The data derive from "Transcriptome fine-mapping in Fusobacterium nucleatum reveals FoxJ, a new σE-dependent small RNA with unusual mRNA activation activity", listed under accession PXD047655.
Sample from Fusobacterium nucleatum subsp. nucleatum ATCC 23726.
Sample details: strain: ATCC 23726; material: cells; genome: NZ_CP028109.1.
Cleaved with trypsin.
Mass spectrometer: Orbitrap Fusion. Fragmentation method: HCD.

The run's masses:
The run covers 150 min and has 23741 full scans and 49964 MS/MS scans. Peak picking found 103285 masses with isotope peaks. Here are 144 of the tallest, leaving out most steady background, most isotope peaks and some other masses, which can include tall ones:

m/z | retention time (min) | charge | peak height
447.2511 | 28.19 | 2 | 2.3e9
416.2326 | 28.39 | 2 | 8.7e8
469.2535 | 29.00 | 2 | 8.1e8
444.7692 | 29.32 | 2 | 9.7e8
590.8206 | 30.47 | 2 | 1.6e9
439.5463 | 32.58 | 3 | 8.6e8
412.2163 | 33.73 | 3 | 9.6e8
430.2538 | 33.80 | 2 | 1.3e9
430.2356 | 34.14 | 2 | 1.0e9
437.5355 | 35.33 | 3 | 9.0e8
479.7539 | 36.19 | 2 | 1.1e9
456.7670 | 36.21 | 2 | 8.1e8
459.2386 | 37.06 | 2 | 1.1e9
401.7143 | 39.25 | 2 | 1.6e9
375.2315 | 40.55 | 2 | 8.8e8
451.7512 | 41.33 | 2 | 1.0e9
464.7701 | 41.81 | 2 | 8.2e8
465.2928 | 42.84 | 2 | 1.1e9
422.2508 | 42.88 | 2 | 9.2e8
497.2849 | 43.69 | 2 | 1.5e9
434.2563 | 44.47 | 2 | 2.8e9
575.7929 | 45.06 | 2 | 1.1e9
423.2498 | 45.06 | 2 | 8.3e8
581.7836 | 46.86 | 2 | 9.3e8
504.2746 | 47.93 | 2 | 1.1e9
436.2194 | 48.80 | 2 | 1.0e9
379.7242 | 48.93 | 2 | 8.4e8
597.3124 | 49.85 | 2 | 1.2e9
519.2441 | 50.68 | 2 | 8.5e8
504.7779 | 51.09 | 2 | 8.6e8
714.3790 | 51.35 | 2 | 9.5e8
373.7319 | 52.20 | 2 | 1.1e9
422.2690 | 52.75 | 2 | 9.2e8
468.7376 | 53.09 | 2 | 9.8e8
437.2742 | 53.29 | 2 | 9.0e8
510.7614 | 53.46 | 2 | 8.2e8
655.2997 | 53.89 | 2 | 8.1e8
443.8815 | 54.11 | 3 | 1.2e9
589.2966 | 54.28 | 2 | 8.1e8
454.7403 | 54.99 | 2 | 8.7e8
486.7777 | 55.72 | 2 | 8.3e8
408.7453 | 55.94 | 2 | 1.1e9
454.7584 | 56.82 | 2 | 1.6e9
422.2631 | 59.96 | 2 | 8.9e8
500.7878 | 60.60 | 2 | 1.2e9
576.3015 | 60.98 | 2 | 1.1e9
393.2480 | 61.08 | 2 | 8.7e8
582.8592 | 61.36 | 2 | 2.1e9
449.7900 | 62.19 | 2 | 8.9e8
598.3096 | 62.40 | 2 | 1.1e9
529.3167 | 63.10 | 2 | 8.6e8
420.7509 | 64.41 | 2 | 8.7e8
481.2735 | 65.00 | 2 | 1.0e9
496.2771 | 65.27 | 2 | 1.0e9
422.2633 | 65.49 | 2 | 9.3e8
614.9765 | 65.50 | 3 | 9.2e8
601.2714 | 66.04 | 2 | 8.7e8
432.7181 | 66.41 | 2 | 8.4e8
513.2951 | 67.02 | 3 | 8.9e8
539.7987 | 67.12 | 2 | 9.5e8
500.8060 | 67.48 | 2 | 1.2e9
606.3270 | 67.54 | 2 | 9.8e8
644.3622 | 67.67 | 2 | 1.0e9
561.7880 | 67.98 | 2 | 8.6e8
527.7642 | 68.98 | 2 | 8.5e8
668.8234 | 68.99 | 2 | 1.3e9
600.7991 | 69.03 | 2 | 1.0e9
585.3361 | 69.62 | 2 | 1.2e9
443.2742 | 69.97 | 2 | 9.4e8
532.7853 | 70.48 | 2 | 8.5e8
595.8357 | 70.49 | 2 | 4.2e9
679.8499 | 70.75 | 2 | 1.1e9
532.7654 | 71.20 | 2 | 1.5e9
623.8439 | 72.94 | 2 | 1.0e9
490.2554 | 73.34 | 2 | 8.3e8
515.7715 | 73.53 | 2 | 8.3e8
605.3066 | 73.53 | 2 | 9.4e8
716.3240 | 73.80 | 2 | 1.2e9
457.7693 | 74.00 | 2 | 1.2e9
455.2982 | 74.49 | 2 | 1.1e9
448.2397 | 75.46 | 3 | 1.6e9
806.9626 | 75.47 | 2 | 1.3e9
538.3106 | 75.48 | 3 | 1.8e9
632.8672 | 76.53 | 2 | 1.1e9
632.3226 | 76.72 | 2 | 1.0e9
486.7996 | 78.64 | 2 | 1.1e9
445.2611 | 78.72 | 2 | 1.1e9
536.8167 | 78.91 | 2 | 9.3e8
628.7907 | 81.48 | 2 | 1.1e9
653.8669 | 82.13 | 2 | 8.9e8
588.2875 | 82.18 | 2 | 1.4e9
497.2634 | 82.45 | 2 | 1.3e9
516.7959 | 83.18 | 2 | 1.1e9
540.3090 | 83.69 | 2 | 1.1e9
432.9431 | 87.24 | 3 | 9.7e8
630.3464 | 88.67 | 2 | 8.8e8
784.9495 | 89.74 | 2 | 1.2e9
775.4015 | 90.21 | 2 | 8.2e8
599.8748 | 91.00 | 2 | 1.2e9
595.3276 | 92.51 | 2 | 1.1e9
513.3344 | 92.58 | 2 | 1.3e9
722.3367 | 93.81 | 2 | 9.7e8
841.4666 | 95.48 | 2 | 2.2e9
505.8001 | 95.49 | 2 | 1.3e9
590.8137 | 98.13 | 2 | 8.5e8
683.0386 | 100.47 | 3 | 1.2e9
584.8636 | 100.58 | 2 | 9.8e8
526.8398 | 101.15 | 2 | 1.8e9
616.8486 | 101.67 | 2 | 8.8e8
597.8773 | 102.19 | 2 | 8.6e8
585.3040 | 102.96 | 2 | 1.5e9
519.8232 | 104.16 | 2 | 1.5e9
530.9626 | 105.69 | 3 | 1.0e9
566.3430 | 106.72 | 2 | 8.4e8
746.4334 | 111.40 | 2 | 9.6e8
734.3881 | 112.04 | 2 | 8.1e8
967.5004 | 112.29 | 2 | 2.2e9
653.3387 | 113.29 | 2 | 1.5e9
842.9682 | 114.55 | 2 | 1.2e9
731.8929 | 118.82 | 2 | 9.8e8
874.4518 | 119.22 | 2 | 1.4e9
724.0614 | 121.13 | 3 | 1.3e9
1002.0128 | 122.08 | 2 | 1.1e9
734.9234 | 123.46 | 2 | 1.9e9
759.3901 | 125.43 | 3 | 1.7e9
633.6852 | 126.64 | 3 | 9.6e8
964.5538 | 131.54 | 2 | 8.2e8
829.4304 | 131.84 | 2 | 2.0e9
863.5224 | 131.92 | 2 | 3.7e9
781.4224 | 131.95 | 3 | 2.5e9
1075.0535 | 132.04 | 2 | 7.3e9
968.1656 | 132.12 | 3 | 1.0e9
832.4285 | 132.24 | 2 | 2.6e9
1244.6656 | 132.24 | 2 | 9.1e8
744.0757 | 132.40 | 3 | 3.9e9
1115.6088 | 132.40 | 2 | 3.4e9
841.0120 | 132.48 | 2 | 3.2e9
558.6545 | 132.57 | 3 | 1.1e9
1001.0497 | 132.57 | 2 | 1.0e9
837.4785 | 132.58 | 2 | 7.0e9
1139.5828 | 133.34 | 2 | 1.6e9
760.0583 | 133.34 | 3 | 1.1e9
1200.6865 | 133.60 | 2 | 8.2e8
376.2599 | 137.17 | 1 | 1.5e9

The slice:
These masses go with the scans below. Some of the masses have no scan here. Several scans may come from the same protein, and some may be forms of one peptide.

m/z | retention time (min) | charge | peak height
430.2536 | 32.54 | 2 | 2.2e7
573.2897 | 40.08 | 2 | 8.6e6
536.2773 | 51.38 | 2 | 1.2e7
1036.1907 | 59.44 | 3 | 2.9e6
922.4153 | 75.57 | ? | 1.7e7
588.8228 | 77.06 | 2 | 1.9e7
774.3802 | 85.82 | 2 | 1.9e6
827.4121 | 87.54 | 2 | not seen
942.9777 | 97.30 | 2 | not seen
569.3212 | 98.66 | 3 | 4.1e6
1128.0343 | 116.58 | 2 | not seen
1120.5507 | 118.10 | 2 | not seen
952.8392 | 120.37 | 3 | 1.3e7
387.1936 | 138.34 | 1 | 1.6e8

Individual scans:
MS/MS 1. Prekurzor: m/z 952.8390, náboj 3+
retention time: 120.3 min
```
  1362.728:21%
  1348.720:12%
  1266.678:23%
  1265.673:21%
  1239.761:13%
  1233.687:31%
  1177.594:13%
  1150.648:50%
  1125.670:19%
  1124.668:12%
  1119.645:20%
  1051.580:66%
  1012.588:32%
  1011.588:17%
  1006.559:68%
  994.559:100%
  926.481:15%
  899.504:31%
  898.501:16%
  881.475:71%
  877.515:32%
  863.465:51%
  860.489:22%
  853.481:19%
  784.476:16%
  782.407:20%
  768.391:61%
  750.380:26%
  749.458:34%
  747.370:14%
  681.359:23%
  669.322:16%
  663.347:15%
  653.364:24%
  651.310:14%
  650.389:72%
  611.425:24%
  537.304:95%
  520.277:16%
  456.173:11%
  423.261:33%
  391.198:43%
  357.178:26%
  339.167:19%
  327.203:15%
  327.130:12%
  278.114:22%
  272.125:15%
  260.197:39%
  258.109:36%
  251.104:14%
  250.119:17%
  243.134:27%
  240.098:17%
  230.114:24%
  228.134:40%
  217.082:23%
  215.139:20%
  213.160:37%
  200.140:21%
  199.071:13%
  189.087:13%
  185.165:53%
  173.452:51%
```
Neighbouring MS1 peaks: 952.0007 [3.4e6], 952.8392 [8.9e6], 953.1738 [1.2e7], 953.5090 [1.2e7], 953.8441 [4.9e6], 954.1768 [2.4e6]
Peptide: VLETTHSLIGVDTQENLEQVINYIK (prob. 0.99)
Assigned peaks: 185.165 a2, 189.087 internal DT-CO, 199.071 internal DT-H2O, 200.140 internal NL-CO, 213.160 b2, 215.139 internal LE-CO, 217.082 internal DT, 228.134 internal NL, 230.114 internal TQ, 240.098 internal QE-H2O, 243.134 internal LE, 250.119 internal NY-CO, 258.109 internal QE, 260.197 y2, 272.125 internal GVD, 278.114 internal NY, 327.203 internal VIN, 339.167 internal ENL-H2O, 357.178 internal ENL, 391.198 internal INY, 423.261 y3, 520.277 y4-NH3, 537.304 y4, 650.389 y5, 653.364 a6, 663.347 b6-H2O, 681.359 b6, 749.458 y6, 750.380 b7-H2O, 768.391 b7, 853.481 a8, 860.489 y7-NH3, 863.465 b8-H2O, 877.515 y7, 881.475 b8, 994.559 b9, 1006.559 y8, 1051.580 b10, 1119.645 y9, 1150.648 b11, 1233.687 y10, 1265.673 b12, 1266.678 b12 isotope, 1348.720 b13-H2O, 1362.728 y11

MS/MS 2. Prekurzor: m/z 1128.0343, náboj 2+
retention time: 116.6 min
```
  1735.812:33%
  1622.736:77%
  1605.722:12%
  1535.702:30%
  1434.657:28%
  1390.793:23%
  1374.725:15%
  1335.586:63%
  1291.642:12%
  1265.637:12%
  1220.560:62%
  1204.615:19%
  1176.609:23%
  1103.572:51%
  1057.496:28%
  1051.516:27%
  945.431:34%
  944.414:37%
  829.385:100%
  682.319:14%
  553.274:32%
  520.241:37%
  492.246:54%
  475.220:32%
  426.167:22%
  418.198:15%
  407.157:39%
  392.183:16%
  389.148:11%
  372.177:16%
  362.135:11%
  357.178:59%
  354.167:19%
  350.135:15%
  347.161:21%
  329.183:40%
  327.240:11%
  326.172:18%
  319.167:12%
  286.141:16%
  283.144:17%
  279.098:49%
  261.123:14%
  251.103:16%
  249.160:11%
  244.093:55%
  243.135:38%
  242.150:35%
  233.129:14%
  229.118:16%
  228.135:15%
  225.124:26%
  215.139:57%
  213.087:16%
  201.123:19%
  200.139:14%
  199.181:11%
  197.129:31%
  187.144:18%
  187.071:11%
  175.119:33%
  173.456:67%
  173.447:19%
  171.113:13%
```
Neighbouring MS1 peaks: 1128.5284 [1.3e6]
Peptide: YDAGLISTVDYLDFENTYR (prob. 0.99)
Assigned peaks: 175.119 y1, 242.150 internal AGL, 244.093 internal DAG, 251.103 a2, 279.098 b2, 350.135 b3, 357.178 internal DAGL, 389.148 b4-H2O, 392.183 internal DYL, 407.157 b4, 492.246 a5, 520.241 b5, 553.274 y4, 682.319 y5, 829.385 y6, 944.414 y7, 1057.496 y8, 1220.560 y9, 1335.586 y10, 1434.657 y11, 1535.702 y12, 1605.722 y13-NH3, 1622.736 y13, 1735.812 y14

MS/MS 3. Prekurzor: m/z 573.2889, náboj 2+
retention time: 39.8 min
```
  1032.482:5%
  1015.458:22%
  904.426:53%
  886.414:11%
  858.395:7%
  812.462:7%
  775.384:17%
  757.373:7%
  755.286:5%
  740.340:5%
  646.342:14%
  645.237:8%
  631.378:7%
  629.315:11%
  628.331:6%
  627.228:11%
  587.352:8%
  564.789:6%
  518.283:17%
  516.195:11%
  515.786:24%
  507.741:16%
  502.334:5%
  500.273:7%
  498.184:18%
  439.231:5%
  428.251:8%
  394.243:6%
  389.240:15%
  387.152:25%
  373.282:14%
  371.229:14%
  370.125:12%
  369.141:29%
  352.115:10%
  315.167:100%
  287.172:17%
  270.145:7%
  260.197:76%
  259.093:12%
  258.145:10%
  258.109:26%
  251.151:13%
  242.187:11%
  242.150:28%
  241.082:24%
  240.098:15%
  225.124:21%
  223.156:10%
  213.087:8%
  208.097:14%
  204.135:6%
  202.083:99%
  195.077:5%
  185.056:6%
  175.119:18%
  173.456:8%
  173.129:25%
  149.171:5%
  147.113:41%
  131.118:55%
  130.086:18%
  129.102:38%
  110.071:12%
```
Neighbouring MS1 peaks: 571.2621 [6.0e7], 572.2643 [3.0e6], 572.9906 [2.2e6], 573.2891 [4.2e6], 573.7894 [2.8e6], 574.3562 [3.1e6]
Peptide: LQEEQEELK (prob. 0.99)
Assigned peaks: 129.102 y1-H2O, 130.086 y1-NH3, 147.113 y1, 225.124 b2-NH3, 240.098 internal QE-H2O, 241.082 internal EE-H2O, 242.150 b2, 242.187 y2-H2O, 258.109 internal QE, 259.093 internal EE, 260.197 y2, 369.141 internal QEE-H2O, 371.229 y3-H2O, 387.152 internal QEE, 389.240 y3, 500.273 y4-H2O, 507.741 y8-H2O²⁺, 516.195 internal EEQE, 518.283 y4, 628.331 y5-H2O, 629.315 y5-NH3, 646.342 y5, 757.373 y6-H2O, 775.384 y6, 886.414 y7-H2O, 904.426 y7, 1015.458 y8-NH3, 1032.482 y8

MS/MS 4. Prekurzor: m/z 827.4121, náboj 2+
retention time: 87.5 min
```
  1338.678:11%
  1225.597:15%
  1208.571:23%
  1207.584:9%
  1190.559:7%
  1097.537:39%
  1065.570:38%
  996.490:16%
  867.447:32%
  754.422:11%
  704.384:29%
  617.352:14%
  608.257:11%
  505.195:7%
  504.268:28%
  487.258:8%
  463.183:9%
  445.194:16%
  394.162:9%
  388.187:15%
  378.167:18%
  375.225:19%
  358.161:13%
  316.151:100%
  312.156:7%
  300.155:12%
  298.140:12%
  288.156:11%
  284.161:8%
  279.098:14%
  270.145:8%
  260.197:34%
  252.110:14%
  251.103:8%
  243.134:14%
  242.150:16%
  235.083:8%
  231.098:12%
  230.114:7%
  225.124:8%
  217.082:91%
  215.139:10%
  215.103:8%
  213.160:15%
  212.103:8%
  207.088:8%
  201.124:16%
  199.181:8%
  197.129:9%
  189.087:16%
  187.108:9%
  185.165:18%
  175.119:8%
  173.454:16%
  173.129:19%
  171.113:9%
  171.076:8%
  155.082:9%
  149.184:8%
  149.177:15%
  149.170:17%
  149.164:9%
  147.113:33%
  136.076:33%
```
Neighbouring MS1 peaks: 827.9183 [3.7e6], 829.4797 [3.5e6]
Peptide: TDVLQTEYSIEDIK (prob. 0.99)
Assigned peaks: 136.076 Y immonium, 147.113 y1, 173.129 internal SI-CO, 185.165 internal VL-CO, 187.108 internal DV-CO, 189.087 a2, 201.124 internal SI, 212.103 internal QT-H2O, 213.160 internal VL, 215.103 internal DV, 215.139 internal IE-CO, 217.082 b2, 225.124 internal IE-H2O, 230.114 internal QT, 231.098 internal TE, 242.150 internal LQ, 243.134 internal IE, 251.103 internal YS, 260.197 y2, 288.156 a3, 298.140 b3-H2O, 316.151 b3, 358.161 internal IED, 375.225 y3, 394.162 internal TEY, 445.194 internal SIED, 504.268 y4, 617.352 y5, 704.384 y6, 867.447 y7, 996.490 y8, 1097.537 y9, 1207.584 y10-H2O, 1208.571 y10-NH3, 1225.597 y10, 1338.678 y11

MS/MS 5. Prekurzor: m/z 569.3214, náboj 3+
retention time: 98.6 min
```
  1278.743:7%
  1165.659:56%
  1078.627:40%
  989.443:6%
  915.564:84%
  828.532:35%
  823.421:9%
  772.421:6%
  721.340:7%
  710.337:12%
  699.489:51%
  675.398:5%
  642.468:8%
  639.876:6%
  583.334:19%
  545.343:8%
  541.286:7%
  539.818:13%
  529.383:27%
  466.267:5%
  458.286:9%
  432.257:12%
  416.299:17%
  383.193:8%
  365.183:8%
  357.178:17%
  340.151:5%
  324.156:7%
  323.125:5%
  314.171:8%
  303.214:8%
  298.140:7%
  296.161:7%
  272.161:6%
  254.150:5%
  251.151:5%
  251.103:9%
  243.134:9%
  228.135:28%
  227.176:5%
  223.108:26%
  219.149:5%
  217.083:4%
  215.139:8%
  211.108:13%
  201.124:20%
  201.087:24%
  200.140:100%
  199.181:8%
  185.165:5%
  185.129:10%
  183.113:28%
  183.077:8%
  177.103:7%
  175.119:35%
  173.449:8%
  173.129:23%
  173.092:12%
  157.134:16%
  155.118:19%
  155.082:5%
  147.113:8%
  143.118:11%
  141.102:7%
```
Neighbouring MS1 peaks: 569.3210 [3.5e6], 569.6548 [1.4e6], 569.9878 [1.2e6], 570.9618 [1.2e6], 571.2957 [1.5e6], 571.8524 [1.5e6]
Peptide: NLEALSYSEGILLKR (prob. 0.99)
Assigned peaks: 157.134 internal AL-CO, 173.092 internal EA-CO, 173.129 internal LS-CO, 175.119 y1, 183.077 internal EA-H2O, 183.113 internal LS-H2O, 185.129 internal AL, 199.181 internal IL-CO, 200.140 a2, 201.087 internal EA, 201.124 internal LS, 211.108 b2-NH3, 215.139 internal LE-CO, 217.083 internal SE, 223.108 internal SY-CO, 227.176 internal IL, 228.135 b2, 243.134 internal LE, 251.103 internal SY, 254.150 internal ALS-H2O, 272.161 internal ALS, 296.161 internal LEA-H2O, 303.214 y2, 314.171 internal LEA, 340.151 b3-NH3, 357.178 b3, 416.299 y3, 458.286 y8²⁺, 529.383 y4, 539.818 y9²⁺, 583.334 y10²⁺, 639.876 y11²⁺, 642.468 y5, 675.398 y12²⁺, 699.489 y6, 828.532 y7, 915.564 y8, 1078.627 y9, 1165.659 y10, 1278.743 y11

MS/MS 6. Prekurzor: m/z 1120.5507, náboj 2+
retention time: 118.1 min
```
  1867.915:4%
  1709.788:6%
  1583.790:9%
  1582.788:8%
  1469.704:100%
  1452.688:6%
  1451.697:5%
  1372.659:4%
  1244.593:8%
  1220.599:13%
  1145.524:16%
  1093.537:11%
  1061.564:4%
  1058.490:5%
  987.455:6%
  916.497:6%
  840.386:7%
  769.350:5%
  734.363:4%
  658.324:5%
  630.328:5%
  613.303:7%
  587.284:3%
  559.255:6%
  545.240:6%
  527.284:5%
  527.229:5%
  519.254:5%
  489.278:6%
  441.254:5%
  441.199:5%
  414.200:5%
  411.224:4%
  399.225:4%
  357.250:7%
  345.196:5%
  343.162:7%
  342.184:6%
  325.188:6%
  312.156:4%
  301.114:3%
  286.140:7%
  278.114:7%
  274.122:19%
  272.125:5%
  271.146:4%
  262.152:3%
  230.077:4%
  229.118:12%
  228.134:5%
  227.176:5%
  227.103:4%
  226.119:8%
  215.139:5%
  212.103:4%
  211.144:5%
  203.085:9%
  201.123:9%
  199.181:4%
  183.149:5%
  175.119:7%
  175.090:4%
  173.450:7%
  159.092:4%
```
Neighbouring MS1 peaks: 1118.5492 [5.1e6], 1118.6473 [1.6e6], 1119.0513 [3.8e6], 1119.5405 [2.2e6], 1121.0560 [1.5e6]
Peptide: MAAVGDLLPQVSAFASYGTGER (prob. 0.99)
Assigned peaks: 175.090 a2, 175.119 y1, 183.149 internal LP-CO, 199.181 internal LL-CO, 201.123 internal DL-CO, 203.085 b2, 211.144 internal LP, 226.119 internal PQ, 227.176 internal LL, 228.134 internal QV, 229.118 internal DL, 272.125 internal VGD, 274.122 b3, 286.140 internal GDL, 325.188 internal PQV, 343.162 internal AVGD, 399.225 internal GDLL, 519.254 y5, 527.229 b6-H2O, 545.240 b6, 630.328 a7, 658.324 b7, 769.350 y7, 840.386 y8, 987.455 y9, 1058.490 y10, 1145.524 y11, 1244.593 y12, 1372.659 y13, 1451.697 y14-H2O, 1452.688 y14-NH3, 1469.704 y14, 1582.788 y15, 1583.790 y15 isotope, 1867.915 y18

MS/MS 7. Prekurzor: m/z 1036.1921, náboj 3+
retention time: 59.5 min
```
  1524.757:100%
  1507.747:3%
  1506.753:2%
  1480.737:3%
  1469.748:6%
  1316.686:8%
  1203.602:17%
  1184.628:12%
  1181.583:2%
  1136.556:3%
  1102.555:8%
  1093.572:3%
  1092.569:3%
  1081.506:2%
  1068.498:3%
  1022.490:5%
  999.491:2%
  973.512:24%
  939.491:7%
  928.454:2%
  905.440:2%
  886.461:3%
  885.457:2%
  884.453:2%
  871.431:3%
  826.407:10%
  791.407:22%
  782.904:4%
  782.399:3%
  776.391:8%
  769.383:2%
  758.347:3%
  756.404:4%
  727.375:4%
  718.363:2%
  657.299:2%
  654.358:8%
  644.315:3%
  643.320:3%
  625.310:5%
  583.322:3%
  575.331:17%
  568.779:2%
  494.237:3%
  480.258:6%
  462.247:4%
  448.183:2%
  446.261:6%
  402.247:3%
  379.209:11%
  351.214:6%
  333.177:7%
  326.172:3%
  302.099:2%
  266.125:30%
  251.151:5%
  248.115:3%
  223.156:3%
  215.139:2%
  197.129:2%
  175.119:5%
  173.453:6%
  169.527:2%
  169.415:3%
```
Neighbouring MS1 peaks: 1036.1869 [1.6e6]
Peptide: unassigned

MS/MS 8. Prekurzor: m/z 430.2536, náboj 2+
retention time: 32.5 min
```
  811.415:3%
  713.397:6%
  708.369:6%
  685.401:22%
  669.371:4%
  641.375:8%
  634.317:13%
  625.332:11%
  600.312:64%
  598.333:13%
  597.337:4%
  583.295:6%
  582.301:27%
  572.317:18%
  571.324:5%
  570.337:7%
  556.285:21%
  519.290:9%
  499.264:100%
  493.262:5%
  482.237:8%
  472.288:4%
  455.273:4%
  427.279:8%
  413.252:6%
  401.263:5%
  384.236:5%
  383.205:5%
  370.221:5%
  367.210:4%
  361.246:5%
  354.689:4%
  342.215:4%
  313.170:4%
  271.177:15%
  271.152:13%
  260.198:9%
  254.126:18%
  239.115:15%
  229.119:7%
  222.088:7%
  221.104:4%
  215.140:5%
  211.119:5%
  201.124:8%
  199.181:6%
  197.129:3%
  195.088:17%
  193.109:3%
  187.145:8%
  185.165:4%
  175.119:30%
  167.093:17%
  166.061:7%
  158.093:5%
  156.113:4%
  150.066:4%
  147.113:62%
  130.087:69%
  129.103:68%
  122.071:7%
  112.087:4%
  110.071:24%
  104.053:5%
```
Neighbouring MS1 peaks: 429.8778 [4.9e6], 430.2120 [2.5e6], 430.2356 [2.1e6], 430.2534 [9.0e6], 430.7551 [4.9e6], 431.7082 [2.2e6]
Peptide: NRLDTIK (prob. 0.99)
Assigned peaks: 112.087 R-NH3 immonium, 129.103 y1-H2O, 130.087 y1-NH3, 147.113 y1, 187.145 internal TI-CO, 197.129 internal TI-H2O, 201.124 internal LD-CO, 215.140 internal TI, 229.119 internal LD, 254.126 b2-NH3, 260.198 y2, 271.152 b2, 361.246 y3, 367.210 b3-NH3, 384.236 b3, 482.237 b4-NH3, 499.264 b4, 572.317 a5, 582.301 b5-H2O, 600.312 b5, 685.401 a6, 713.397 b6

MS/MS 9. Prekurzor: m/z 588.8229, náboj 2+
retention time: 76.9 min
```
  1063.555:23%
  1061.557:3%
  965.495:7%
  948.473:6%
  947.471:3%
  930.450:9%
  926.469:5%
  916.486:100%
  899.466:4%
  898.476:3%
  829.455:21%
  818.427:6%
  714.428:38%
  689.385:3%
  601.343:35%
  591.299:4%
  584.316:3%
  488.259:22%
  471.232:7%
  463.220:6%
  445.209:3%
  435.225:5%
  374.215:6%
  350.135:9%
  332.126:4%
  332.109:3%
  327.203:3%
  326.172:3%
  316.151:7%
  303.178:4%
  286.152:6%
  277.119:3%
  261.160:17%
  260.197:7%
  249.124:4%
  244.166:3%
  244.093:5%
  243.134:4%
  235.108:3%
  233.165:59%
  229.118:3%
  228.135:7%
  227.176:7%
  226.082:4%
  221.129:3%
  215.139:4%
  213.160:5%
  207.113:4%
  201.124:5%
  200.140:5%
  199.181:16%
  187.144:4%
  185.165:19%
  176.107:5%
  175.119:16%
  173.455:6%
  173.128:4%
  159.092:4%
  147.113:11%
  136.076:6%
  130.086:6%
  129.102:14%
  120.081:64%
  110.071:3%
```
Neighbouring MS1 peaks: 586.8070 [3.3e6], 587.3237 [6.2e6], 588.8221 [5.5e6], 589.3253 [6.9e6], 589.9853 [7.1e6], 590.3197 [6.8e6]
Peptide: IFSDIINAQR (prob. 0.99)
Assigned peaks: 120.081 F immonium, 175.119 y1, 199.181 internal II-CO, 200.140 internal IN-CO, 201.124 internal DI-CO, 207.113 internal FS-CO, 227.176 internal II, 228.135 internal IN, 229.118 internal DI, 233.165 a2, 235.108 internal FS, 261.160 b2, 286.152 y2-NH3, 303.178 y2, 316.151 internal SDI, 332.126 internal FSD-H2O, 350.135 internal FSD, 374.215 y3, 435.225 a4, 445.209 b4-H2O, 463.220 b4, 471.232 y4-NH3, 488.259 y4, 584.316 y5-NH3, 601.343 y5, 689.385 b6, 714.428 y6, 829.455 y7, 898.476 y8-H2O, 899.466 y8-NH3, 916.486 y8, 1063.555 y9

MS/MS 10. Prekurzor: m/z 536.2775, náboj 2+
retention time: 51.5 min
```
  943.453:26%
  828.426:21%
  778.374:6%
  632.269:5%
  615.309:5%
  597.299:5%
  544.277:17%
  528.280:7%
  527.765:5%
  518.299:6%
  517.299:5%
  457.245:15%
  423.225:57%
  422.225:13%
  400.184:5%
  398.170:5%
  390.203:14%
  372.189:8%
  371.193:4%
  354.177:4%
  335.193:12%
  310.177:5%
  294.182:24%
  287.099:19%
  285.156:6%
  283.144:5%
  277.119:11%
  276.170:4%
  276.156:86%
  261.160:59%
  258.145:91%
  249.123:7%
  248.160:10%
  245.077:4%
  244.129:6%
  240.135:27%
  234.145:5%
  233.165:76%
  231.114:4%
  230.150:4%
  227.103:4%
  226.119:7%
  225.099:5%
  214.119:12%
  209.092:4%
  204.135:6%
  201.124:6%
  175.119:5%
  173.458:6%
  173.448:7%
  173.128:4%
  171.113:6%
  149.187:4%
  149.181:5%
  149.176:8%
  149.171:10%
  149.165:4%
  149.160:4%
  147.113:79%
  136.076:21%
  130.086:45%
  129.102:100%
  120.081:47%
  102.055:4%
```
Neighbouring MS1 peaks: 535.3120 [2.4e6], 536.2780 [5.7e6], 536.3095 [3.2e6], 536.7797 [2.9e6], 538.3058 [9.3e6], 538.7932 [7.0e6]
Peptide: KN(+0.98)GNISYFK (prob. 0.99)
Assigned peaks: 120.081 F immonium, 129.102 y1-H2O, 130.086 y1-NH3, 136.076 Y immonium, 147.113 y1, 226.119 b2-H2O, 227.103 b2-NH3, 244.129 b2, 276.170 y2-H2O, 283.144 b3-H2O, 285.156 internal GNI, 287.099 internal N(+0.98)GN, 294.182 y2, 372.189 internal GNIS, 398.170 b4-NH3, 400.184 internal N(+0.98)GNI, 457.245 y3, 527.765 p-NH3²⁺, 528.280 b5, 544.277 y4, 597.299 b6-H2O, 615.309 b6, 778.374 b7, 828.426 y7, 943.453 y8

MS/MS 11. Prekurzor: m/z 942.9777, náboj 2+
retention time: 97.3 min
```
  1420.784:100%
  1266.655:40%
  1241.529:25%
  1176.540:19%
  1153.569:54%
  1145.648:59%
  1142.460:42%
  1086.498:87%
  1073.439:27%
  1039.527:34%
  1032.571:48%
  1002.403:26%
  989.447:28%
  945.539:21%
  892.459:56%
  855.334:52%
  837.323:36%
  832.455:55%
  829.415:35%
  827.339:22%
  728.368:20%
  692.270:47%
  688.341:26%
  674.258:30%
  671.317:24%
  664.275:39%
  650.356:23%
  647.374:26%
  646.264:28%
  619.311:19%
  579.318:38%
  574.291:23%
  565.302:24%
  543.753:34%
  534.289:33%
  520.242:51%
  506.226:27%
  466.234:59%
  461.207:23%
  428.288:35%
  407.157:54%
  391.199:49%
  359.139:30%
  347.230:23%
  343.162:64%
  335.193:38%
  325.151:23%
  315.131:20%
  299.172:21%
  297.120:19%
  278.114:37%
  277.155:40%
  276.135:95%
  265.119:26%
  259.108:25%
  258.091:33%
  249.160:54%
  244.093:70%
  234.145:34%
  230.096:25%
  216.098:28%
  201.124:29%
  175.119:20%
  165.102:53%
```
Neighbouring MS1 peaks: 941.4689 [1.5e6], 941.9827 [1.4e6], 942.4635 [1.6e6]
Peptide: IYNEVINFGGQAIMTSK (prob. 0.99)
Assigned peaks: 234.145 y2, 249.160 a2, 277.155 b2, 325.151 internal NEV-H2O, 335.193 y3, 343.162 internal NEV, 391.199 b3, 407.157 internal YNE, 466.234 y4, 506.226 internal YNEV, 520.242 b4, 579.318 y5, 619.311 b5, 650.356 y6, 829.415 b7-NH3, 892.459 y9, 1039.527 y10, 1153.569 y11, 1266.655 y12

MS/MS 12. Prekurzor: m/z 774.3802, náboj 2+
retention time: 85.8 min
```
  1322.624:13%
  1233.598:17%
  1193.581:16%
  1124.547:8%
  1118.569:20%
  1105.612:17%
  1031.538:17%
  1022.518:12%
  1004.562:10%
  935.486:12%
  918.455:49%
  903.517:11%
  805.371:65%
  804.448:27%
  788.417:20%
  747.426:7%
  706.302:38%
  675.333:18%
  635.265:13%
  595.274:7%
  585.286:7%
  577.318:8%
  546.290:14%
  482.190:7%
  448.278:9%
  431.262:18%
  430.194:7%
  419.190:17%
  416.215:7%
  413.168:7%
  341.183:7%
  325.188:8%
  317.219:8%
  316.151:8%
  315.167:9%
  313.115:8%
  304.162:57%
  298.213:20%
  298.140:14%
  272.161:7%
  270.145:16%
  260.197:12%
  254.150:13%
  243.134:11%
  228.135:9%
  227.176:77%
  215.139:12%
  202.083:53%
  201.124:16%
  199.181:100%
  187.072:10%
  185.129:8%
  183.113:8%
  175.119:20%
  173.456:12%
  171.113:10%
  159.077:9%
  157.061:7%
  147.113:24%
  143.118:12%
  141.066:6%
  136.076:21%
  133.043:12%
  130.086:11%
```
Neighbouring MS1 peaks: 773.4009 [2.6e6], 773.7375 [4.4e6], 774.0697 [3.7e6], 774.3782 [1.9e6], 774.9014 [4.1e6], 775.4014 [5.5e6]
Peptide: SNLDSLIVATDDER (prob. 0.99)
Assigned peaks: 175.119 y1, 202.083 b2, 254.150 internal VAT-H2O, 272.161 internal VAT, 298.140 b3-NH3, 304.162 y2, 315.167 b3, 316.151 internal LDS, 413.168 b4-NH3, 419.190 y3, 430.194 b4, 635.265 y5, 706.302 y6, 805.371 y7, 918.455 y8, 1031.538 y9, 1118.569 y10, 1233.598 y11

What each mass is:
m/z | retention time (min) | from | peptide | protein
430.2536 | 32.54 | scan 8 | NRLDTIK | tolC
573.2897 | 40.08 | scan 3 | LQEEQEELK | tolC
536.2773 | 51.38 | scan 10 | KN(+0.98)GNISYFK | kdsB
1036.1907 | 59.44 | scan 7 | not assigned | -
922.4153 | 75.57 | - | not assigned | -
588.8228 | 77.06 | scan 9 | IFSDIINAQR | tolC
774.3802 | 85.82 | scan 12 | SNLDSLIVATDDER | kdsB
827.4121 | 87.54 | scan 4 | TDVLQTEYSIEDIK | tolC
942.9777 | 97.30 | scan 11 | IYNEVINFGGQAIMTSK | kdsB
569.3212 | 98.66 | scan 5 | NLEALSYSEGILLKR | tolC
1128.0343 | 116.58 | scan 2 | YDAGLISTVDYLDFENTYR | tolC
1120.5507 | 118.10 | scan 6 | MAAVGDLLPQVSAFASYGTGER | tolC
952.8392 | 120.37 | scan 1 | VLETTHSLIGVDTQENLEQVINYIK | kdsB
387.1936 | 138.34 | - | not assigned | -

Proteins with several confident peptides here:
- Scans 1, 10, 11 and 12: 4 peptides of 3-deoxy-manno-octulosonate cytidylyltransferase (kdsB, Q8RFA8). These scans cover residues 40-70, 164-172 and 215-239 of its 245 residues.
- Scans 2, 3, 4, 5, 6, 8 and 9: 7 peptides of Outer membrane efflux protein (tolC, D5REV9). These scans cover residues 132-163, 179-192, 267-288, 325-333 and 380-398 of its 423 residues.